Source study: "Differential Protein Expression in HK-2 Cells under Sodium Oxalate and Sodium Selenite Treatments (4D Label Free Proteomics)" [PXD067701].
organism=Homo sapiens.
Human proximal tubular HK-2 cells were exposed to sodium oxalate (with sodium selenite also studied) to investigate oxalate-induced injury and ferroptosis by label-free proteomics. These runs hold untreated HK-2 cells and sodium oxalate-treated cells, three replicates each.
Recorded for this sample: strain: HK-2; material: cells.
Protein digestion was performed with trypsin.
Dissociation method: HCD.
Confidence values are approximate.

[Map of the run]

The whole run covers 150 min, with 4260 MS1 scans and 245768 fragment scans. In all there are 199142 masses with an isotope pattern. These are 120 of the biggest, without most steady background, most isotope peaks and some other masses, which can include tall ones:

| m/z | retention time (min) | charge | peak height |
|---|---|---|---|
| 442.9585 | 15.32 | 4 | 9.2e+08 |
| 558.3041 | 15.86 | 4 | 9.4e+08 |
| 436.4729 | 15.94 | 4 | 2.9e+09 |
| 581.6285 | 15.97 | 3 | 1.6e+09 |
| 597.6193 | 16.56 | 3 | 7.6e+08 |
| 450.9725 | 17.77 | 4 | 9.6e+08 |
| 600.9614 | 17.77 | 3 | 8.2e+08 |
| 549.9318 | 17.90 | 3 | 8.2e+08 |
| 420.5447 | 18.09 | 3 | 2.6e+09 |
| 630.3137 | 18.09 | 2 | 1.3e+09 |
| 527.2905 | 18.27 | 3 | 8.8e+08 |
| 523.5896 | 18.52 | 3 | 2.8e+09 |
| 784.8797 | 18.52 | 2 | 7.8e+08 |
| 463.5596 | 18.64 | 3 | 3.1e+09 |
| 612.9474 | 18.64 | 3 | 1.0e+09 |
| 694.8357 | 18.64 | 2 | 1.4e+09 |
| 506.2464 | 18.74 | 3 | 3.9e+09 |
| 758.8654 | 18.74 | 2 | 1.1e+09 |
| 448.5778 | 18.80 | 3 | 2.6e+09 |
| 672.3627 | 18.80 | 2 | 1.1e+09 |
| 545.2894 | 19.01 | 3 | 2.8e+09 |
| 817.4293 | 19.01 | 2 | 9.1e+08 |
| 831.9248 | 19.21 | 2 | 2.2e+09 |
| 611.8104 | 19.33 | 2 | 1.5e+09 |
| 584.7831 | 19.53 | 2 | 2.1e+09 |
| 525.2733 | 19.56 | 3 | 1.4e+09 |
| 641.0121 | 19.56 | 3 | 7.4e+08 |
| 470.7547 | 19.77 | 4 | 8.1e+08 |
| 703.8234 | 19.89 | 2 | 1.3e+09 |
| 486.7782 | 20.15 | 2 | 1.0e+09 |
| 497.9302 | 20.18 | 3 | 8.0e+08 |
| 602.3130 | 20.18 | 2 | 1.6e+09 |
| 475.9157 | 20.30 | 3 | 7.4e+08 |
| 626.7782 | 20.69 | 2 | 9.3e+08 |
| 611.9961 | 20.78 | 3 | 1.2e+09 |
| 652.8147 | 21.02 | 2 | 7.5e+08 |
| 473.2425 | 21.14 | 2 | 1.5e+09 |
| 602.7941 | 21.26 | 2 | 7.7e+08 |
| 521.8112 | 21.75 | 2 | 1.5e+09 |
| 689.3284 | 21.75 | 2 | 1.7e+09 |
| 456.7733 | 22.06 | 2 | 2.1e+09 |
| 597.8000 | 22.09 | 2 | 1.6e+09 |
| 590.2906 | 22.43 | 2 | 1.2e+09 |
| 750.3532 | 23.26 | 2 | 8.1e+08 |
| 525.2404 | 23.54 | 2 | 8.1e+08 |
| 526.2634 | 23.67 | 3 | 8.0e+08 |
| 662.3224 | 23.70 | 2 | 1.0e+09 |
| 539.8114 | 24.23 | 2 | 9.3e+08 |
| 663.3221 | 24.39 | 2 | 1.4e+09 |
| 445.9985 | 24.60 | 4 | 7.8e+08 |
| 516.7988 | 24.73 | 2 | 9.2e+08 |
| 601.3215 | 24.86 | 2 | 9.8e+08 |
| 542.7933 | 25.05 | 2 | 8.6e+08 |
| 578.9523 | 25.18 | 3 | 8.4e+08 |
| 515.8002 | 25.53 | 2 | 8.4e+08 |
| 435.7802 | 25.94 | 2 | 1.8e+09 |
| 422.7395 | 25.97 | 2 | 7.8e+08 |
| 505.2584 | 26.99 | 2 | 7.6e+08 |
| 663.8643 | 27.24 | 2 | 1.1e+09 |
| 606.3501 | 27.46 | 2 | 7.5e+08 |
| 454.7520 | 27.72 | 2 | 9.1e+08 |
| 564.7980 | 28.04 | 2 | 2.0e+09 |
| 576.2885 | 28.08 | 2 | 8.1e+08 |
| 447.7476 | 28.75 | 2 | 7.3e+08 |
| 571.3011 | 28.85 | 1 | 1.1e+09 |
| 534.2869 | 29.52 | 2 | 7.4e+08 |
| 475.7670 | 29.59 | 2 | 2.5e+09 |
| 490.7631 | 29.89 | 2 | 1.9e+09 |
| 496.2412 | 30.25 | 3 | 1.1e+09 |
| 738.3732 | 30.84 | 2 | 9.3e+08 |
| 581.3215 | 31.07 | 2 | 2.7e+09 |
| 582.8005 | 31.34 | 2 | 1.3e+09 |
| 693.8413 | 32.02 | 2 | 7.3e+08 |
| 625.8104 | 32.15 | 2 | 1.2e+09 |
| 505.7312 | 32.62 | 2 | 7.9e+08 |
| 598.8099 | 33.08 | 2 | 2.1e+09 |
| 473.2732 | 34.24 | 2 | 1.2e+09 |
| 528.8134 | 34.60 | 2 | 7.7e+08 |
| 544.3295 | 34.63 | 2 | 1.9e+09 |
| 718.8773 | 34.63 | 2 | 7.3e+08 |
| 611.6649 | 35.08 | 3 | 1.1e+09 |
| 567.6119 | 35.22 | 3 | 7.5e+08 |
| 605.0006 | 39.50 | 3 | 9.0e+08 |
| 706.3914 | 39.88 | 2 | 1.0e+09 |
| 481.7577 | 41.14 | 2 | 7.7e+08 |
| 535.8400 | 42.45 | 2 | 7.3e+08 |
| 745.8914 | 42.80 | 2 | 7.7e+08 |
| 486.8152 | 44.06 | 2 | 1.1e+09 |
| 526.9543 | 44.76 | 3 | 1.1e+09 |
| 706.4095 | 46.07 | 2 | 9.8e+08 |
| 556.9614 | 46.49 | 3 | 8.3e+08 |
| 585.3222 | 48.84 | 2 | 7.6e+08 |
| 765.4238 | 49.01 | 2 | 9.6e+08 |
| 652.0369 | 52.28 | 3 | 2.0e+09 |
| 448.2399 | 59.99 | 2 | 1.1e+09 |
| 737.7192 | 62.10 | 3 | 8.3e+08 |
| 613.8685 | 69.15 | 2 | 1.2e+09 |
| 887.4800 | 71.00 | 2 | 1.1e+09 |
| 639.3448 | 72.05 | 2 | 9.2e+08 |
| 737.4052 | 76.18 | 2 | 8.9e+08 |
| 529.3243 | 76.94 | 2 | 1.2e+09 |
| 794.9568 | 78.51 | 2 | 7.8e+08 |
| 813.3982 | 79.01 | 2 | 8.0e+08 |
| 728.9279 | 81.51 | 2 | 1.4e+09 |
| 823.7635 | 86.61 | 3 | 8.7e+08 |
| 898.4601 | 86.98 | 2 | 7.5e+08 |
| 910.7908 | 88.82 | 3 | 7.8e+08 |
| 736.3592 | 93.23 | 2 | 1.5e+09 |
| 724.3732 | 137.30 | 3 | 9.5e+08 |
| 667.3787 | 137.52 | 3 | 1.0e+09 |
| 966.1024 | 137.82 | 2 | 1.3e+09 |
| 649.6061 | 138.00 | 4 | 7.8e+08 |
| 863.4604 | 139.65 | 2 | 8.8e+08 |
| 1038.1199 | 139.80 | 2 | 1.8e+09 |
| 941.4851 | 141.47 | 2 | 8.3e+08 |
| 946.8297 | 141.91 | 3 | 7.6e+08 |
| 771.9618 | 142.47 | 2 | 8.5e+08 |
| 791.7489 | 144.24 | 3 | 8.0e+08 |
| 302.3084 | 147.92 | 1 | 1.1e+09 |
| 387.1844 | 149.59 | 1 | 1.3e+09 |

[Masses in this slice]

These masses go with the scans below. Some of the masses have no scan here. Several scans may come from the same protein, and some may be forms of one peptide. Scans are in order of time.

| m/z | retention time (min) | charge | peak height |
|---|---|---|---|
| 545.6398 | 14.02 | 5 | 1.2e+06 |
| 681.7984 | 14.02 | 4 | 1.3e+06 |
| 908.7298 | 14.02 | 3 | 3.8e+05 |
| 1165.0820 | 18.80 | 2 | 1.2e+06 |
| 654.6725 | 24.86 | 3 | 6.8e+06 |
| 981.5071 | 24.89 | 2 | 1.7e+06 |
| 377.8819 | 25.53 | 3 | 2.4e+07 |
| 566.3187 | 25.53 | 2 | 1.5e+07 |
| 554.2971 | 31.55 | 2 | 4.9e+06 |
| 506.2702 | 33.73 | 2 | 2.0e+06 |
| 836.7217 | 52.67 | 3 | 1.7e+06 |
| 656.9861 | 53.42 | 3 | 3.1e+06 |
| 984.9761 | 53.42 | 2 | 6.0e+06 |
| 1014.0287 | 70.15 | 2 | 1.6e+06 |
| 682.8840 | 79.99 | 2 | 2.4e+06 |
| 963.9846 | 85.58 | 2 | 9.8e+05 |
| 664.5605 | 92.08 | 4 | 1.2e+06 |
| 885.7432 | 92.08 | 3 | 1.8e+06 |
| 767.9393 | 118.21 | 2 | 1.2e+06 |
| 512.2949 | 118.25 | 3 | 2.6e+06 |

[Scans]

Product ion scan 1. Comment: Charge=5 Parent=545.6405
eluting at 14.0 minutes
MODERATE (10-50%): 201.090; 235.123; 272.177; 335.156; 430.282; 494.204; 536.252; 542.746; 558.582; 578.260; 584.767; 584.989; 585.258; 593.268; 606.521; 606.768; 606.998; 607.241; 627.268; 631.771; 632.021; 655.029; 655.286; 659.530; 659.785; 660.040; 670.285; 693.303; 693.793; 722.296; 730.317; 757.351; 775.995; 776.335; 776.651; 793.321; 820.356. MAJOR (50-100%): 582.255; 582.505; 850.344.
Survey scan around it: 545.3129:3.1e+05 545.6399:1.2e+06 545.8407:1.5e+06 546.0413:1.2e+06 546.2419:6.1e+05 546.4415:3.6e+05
Peak identities: {"y2 +C[Carbamidomethyl]R": 335.156, "y5 +EEE": 722.296, "y6 +A": 793.321, "y7 +G": 850.344, "y8++ +H": 494.204, "y12++": 693.303, "y13++ +K": 757.351, "y14+++ +C[Carbamidomethyl]": 558.582, "y19+++": 730.317, "y20+++ +H": 775.995, "b2 +AE": 201.090, "b5 +TPH": 536.252, "b6 +G": 593.268, "b12++": 670.285, "y20+++ isotope": 776.335}
Proposed sequence: AETPHGAEEEC[Carbamidomethyl]KAETPHGAEEEC[Carbamidomethyl]R (fairly high)
Protein: Transforming acidic coiled-coil-containing protein 3 (TACC3, Q9Y6A5)

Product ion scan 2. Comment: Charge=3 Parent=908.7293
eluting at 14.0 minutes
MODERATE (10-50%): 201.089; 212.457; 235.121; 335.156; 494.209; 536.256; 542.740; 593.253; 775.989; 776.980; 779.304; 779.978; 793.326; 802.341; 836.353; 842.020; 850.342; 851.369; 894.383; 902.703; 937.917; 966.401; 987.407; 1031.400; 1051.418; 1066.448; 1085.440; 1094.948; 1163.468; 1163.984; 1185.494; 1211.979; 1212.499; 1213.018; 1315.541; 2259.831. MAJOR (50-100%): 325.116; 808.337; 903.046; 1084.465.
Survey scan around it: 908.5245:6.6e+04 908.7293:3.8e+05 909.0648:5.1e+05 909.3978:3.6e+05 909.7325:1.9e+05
The same neutral mass as scan 1, in a different charge state and at about the same time. The peaks in common include scan 1's b2, b5, y2, y6, y7 and y8++.
Peak identities: {"y2 +C[Carbamidomethyl]R": 335.156, "y6": 793.326, "y7 +G": 850.342, "y8 +H": 987.407, "y8++": 494.209, "y9 +P": 1084.465, "y9++": 542.740, "y10 +T": 1185.494, "y10++": 593.253, "y19++": 1094.948, "y20++ +H": 1163.468, "y21++ +P": 1211.979, "b2 +AE": 201.089, "b5 +TPH": 536.256, "b10": 1051.418, "b17++": 937.917, "b18++ +G": 966.401, "b20++ +AE": 1066.448, "precursor-H2O+++": 902.703, "precursor-NH3+++": 903.046, "PH internal": 235.121}
Proposed sequence: AETPHGAEEEC[Carbamidomethyl]KAETPHGAEEEC[Carbamidomethyl]R (high)
Protein: Transforming acidic coiled-coil-containing protein 3 (TACC3, Q9Y6A5)

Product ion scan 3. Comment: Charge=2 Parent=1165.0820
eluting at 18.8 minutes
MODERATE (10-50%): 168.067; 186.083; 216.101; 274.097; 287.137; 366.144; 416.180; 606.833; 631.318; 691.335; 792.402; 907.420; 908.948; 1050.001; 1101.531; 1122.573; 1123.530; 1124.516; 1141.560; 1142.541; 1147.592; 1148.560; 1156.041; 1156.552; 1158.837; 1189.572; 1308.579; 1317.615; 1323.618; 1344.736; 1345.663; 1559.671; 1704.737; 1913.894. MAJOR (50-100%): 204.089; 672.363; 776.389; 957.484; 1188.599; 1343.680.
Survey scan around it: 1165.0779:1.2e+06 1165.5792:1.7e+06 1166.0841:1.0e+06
Peak identities: {"y6": 691.335, "y7 +T": 792.402, "y8 +D": 907.420, "y11 +PLA": 1188.599, "y12 +E": 1317.615, "y17++": 908.948, "y18++ +P": 957.484, "b2 +SQ": 216.101, "b3 +A": 287.137, "b4 +E": 416.180, "b11": 1141.560, "b11-H2O": 1123.530, "b11-NH3": 1124.516, "precursor-H2O++": 1156.041, "precursor-NH3++": 1156.552}
Proposed sequence: SQAEPLSGNKEPLADTSSNQQK (fairly high)
Protein: YLP motif-containing protein 1 (YLPM1, P49750)

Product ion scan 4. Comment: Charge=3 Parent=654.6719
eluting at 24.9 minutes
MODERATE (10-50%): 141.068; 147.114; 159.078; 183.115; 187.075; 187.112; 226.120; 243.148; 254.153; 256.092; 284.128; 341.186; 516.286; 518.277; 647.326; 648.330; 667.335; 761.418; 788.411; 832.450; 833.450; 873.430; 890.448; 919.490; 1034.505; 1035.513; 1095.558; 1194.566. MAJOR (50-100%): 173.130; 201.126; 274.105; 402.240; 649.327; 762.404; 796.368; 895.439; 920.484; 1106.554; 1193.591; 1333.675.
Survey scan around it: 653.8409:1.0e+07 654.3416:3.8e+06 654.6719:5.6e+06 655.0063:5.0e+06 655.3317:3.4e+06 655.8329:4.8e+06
Peak identities: {"y1 +K": 147.114, "y6": 762.404, "y7 +Q": 890.448, "y11": 1333.675, "y11++": 667.335, "y13++ +NK": 788.411, "b2 +AD": 187.075, "b3 +S": 274.105, "y7-NH3": 873.430, "b3-H2O": 256.092, "a2": 159.078}
Proposed sequence: ADSINKPFAQQC[Carbamidomethyl]QDLVK (fairly high)
Protein: Sphingomyelin phosphodiesterase 4 (SMPD4, Q9NXE4)

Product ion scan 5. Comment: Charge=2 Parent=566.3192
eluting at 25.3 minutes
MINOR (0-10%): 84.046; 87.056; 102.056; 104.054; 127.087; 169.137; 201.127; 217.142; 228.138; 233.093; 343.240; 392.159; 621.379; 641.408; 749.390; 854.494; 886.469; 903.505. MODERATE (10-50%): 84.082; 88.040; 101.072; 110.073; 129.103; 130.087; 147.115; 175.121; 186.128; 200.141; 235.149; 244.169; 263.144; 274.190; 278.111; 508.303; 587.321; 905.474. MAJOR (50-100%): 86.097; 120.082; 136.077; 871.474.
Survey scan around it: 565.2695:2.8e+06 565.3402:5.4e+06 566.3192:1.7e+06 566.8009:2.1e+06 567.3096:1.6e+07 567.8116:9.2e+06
Peak identities: {"y1 +K": 147.115, "y2 +P": 244.169, "y3 +V": 343.240, "y6 +QGL": 641.408, "y8 +NV": 854.494, "b2 +YN": 278.111, "b3 +N": 392.159, "y1-H2O": 129.103, "y1-NH3": 130.087, "imm Q-NH3": 84.046, "imm K-NH3": 84.082, "imm L/I": 86.097, "imm N": 87.056, "imm Q": 101.072, "imm Y": 136.077}
Proposed sequence: YNNVQGLVPK (high)
Protein: Protein RRP5 homolog (PDCD11, Q14690)

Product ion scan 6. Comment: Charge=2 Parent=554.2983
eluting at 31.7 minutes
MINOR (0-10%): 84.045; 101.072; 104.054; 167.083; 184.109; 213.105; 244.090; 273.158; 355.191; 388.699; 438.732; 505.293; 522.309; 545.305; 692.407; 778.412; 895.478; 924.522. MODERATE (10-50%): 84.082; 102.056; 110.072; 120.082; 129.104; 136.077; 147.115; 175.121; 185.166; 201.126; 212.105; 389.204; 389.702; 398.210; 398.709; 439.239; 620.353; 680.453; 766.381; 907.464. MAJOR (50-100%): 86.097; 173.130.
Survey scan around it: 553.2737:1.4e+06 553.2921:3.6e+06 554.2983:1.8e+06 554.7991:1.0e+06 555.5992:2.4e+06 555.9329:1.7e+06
Peak identities: {"y1 +K": 147.115, "y5": 505.293, "y9": 907.464, "b2 +SI": 201.126, "y1-H2O": 129.104, "a2": 173.130, "imm K-NH3": 84.082, "imm L/I": 86.097, "imm M": 104.054}
Proposed sequence: SIGDMVTGTVK (very low)
Protein: Protein RRP5 homolog (PDCD11, Q14690), if the peptide is right

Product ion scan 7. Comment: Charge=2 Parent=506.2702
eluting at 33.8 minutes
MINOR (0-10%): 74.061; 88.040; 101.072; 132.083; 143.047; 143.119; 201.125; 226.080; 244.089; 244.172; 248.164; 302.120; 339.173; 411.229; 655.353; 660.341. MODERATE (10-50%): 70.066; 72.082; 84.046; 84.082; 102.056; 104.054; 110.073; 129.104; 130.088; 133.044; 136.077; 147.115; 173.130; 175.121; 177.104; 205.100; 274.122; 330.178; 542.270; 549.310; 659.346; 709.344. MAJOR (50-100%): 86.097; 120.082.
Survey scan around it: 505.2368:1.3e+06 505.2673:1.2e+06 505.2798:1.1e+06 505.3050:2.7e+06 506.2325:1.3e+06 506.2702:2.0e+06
Peak identities: {"y1 +K": 147.115, "y2 +T": 248.164, "y3 +Y": 411.229, "y4 +M": 542.270, "y5 +L": 655.353, "y1-H2O": 129.104, "y1-NH3": 130.088, "b3-H2O": 339.173, "a1": 102.056, "imm T": 74.061, "imm E-H2O": 84.046, "imm K-NH3": 84.082, "imm L/I": 86.097, "imm M": 104.054, "imm Y": 136.077}
Proposed sequence: ENLLMYTK (fairly high)
Protein: Sphingomyelin phosphodiesterase 4 (SMPD4, Q9NXE4)

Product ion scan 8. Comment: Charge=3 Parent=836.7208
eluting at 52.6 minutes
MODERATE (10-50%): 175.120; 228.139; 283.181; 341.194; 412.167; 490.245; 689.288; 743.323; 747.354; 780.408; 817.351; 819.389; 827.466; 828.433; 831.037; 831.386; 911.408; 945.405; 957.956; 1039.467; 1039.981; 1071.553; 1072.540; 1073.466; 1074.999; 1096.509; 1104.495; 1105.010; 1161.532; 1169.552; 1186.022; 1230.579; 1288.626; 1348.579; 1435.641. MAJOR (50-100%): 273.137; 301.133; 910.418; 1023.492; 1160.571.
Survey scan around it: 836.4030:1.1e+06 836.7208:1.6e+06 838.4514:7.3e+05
Peak identities: {"y1 +R": 175.120, "y3 +WE": 490.245, "y5 +QE": 747.354, "y6 +Y": 910.418, "y7 +L": 1023.492, "y8 +H": 1160.571, "y9 +Q": 1288.626, "y15++": 1039.981, "y16++ +E": 1104.495, "y17++ +Y": 1186.022, "b2 +HY": 301.133, "b5 +EMQ": 689.288, "b6 +Q": 817.351, "b7 +Q": 945.405, "b8 +Q": 1073.466, "b10 +FQ": 1348.579, "b11++ +H": 743.323, "b3-H2O": 412.167, "a2": 273.137, "precursor-NH3+++": 831.037}
Proposed sequence: HYEMQQQQFQHLYQEWER (high)
Protein: YLP motif-containing protein 1 (YLPM1, P49750)

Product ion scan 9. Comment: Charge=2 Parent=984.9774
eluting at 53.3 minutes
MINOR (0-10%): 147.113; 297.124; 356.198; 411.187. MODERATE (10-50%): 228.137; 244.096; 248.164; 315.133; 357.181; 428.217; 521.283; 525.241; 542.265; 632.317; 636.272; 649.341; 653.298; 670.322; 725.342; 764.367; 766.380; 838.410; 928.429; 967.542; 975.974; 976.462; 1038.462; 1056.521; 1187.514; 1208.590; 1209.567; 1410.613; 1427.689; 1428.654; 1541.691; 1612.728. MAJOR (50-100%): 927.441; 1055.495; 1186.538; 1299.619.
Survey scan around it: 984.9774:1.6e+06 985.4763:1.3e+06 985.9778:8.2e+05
Peak identities: {"y1 +K": 147.113, "y2 +T": 248.164, "y4 +C[Carbamidomethyl]L": 521.283, "y5 +Q": 649.341, "y6 +D": 764.367, "y7 +Y": 927.441, "y8 +Q": 1055.495, "y9 +M": 1186.538, "y10 +L": 1299.619, "y11 +Q": 1427.689, "y15++": 928.429, "b2 +IN": 228.137, "b3 +E": 357.181, "b4 +A": 428.217, "b5 +N": 542.265, "b6 +Q": 670.322, "y5-NH3": 632.317, "y8-NH3": 1038.462, "b4-NH3": 411.187, "b5-NH3": 525.241, "b6-NH3": 653.298, "b7-NH3": 766.380, "precursor-H2O++": 975.974, "precursor-NH3++": 976.462, "NE internal": 244.096, "NEA-H2O internal": 297.124, "NEA internal": 315.133, "NQL internal": 356.198}
Proposed sequence: INEANQLMQYDQC[Carbamidomethyl]LTK (high)
Protein: N-acetylgalactosaminyltransferase 7 (GALNT7, Q86SF2)

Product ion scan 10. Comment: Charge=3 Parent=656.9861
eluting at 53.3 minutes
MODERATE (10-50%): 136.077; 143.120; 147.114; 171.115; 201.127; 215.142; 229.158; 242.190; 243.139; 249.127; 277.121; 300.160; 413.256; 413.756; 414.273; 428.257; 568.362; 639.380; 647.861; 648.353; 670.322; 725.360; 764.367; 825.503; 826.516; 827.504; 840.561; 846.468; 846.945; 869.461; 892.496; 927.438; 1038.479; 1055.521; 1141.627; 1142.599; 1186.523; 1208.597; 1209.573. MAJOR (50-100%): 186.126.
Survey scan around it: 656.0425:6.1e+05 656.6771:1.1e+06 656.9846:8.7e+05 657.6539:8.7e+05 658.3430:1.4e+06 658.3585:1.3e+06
The same neutral mass as scan 9, in a different charge state and at about the same time. Shared peaks include that scan's b6, y1, y6, y7 and y9.
Peak identities: {"y1 +K": 147.114, "y6": 764.367, "y7 +Y": 927.438, "y9 +MQ": 1186.523, "b6": 670.322, "imm Y": 136.077}
Proposed sequence: INEANQLMQYDQC[Carbamidomethyl]LTK (fairly high)
Protein: N-acetylgalactosaminyltransferase 7 (GALNT7, Q86SF2)

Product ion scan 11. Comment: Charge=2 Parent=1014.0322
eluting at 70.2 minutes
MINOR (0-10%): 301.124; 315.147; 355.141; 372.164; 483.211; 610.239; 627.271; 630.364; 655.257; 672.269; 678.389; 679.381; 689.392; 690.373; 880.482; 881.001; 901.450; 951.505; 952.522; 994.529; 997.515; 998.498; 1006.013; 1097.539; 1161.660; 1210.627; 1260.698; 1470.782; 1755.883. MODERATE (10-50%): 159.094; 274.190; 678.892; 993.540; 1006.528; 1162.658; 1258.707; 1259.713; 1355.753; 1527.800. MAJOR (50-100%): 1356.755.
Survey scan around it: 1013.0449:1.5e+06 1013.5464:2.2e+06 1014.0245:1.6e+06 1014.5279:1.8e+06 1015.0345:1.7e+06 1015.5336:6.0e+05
Peak identities: {"y7": 689.392, "y9 +YV": 951.505, "y11 +PI": 1161.660, "y12 +P": 1258.707, "y13 +P": 1355.753, "y13++": 678.389, "b6": 672.269, "b3-H2O": 355.141, "b6-NH3": 655.257, "imm W": 159.094}
Proposed sequence: EGWQGNPPPIYVGSSPTLK (fairly high)
Protein: N-acetylgalactosaminyltransferase 7 (GALNT7, Q86SF2)

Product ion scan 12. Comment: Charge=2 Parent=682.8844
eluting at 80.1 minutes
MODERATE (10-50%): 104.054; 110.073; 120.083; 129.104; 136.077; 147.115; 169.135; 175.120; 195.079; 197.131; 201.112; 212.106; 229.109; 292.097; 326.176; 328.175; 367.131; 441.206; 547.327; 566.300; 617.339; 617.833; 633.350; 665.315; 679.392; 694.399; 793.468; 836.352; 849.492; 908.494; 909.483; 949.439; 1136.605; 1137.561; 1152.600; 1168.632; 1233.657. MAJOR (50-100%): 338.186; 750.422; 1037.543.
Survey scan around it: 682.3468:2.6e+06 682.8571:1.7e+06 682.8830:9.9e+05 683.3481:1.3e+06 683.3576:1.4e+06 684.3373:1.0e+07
Peak identities: {"y1 +K": 147.115, "y10": 1168.632, "y11++ +P": 633.350, "b2 +VP": 197.131, "b6++": 338.186, "y1-H2O": 129.104, "a2": 169.135, "PMHLAD internal": 665.315, "imm M": 104.054, "imm H": 110.073}
Proposed sequence: VPPMHLADILMK (very low)
Protein: Protein RRP5 homolog (PDCD11, Q14690), if the peptide is right

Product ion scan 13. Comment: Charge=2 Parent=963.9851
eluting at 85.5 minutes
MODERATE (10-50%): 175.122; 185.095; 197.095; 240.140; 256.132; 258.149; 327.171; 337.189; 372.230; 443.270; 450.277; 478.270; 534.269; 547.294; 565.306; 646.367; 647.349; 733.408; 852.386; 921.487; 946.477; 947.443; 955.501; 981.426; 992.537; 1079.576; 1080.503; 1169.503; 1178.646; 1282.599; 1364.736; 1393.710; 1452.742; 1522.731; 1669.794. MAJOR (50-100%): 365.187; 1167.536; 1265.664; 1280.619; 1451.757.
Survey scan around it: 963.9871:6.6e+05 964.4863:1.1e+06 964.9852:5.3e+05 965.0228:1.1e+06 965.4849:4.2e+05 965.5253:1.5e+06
Peak identities: {"y1 +R": 175.122, "y7": 852.386, "y8 +E": 981.426, "y9 +V": 1080.503, "y10 +S": 1167.536, "y11 +L": 1280.619, "y12 +I": 1393.710, "y13 +E": 1522.731, "y14 +F": 1669.794, "b2 +EK": 258.149, "b4 +FE": 534.269, "b5 +I": 647.349, "b2-H2O": 240.140}
Proposed sequence: EKFEILSVESLC[Carbamidomethyl]EGMR (high)
Protein: Protein RRP5 homolog (PDCD11, Q14690)

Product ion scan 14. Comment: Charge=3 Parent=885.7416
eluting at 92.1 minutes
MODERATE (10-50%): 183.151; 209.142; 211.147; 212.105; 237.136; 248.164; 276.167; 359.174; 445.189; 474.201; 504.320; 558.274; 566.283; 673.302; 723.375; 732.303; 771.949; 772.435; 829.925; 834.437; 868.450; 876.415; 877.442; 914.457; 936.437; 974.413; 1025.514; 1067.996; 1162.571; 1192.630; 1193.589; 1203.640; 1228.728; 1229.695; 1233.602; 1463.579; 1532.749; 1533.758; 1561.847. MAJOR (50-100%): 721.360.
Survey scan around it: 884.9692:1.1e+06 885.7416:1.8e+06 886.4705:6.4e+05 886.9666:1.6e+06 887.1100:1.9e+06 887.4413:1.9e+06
Peak identities: {"y2 +TK": 248.164, "y7": 721.360, "y8 +I": 834.437, "b4": 445.189, "b5 +L": 558.274, "b6 +D": 673.302, "b8 +WD": 974.413, "b12++": 732.303, "PNF internal": 359.174, "DPNF internal": 474.201}
Proposed sequence: GSYHLDWDKMDDPNFIPFGGDTK (fairly high)
Protein: Transforming acidic coiled-coil-containing protein 3 (TACC3, Q9Y6A5)

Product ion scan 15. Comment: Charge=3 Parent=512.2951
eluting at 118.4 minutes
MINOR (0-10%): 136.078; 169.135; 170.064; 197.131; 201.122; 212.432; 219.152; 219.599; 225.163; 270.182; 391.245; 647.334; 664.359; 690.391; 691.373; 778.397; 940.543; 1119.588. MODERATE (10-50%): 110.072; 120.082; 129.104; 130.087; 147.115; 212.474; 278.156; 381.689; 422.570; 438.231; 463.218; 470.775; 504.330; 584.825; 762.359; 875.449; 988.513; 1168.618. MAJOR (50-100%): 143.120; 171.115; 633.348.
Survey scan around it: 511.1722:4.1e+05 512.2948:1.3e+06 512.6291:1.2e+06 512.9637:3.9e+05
Peak identities: {"y1 +K": 147.115, "y2 +M": 278.156, "y3 +L": 391.245, "y4 +I": 504.330, "y6 +AD": 690.391, "y8 +HL": 940.543, "y8++": 470.775, "y10 +PM": 1168.618, "y10++": 584.825, "y11++ +P": 633.348, "y11+++": 422.570, "b2 +GL": 171.115, "b3 +V": 270.182, "y1-H2O": 129.104, "y1-NH3": 130.087, "a2": 143.120, "VP-CO internal": 169.135, "VP internal": 197.131, "PPMH internal": 463.218, "imm H": 110.072}
Proposed sequence: GLVPPMHLADILMK (high)
Protein: Protein RRP5 homolog (PDCD11, Q14690)

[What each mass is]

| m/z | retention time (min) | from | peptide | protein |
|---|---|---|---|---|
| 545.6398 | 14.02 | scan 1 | AETPHGAEEEC[Carbamidomethyl]KAETPHGAEEEC[Carbamidomethyl]R | TACC3 |
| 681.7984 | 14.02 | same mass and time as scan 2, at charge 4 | AETPHGAEEEC[Carbamidomethyl]KAETPHGAEEEC[Carbamidomethyl]R | TACC3 |
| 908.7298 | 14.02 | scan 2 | AETPHGAEEEC[Carbamidomethyl]KAETPHGAEEEC[Carbamidomethyl]R | TACC3 |
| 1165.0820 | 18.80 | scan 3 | SQAEPLSGNKEPLADTSSNQQK | YLPM1 |
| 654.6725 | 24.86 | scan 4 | ADSINKPFAQQC[Carbamidomethyl]QDLVK | SMPD4 |
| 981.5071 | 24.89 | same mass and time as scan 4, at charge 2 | ADSINKPFAQQC[Carbamidomethyl]QDLVK | SMPD4 |
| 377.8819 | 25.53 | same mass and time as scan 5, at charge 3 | YNNVQGLVPK | PDCD11 |
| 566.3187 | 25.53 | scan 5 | YNNVQGLVPK | PDCD11 |
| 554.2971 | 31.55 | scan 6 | SIGDMVTGTVK (only a guess) | PDCD11, if the peptide is right |
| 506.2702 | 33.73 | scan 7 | ENLLMYTK | SMPD4 |
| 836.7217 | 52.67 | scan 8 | HYEMQQQQFQHLYQEWER | YLPM1 |
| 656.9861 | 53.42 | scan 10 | INEANQLMQYDQC[Carbamidomethyl]LTK | GALNT7 |
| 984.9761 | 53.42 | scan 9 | INEANQLMQYDQC[Carbamidomethyl]LTK | GALNT7 |
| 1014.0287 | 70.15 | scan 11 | EGWQGNPPPIYVGSSPTLK | GALNT7 |
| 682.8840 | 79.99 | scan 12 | VPPMHLADILMK (only a guess) | PDCD11, if the peptide is right |
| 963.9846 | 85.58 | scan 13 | EKFEILSVESLC[Carbamidomethyl]EGMR | PDCD11 |
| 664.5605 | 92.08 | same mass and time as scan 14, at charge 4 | GSYHLDWDKMDDPNFIPFGGDTK | TACC3 |
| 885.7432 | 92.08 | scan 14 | GSYHLDWDKMDDPNFIPFGGDTK | TACC3 |
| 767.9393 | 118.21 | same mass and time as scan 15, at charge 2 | GLVPPMHLADILMK | PDCD11 |
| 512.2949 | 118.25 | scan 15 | GLVPPMHLADILMK | PDCD11 |

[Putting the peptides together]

- Scans 1, 2 and 14: 2 peptides of Transforming acidic coiled-coil-containing protein 3 (TACC3, Q9Y6A5). These scans cover residues 214-237 and 401-423 of its 838 residues.
- Scans 3 and 8: 2 peptides of YLP motif-containing protein 1 (YLPM1, P49750). These scans cover residues 440-457 and 854-875 of its 2146 residues.
- Scans 4 and 7: 2 peptides of Sphingomyelin phosphodiesterase 4 (SMPD4, Q9NXE4). These scans cover residues 57-73 and 475-482 of its 866 residues.
- Scans 5, 13 and 15: 3 peptides of Protein RRP5 homolog (PDCD11, Q14690). These scans cover residues 70-85, 478-491 and 562-571 of its 1871 residues. Scans 6 and 12 may belong here too.
- Scans 9, 10 and 11: 2 peptides of N-acetylgalactosaminyltransferase 7 (GALNT7, Q86SF2). These scans cover residues 445-463 and 573-588 of its 657 residues.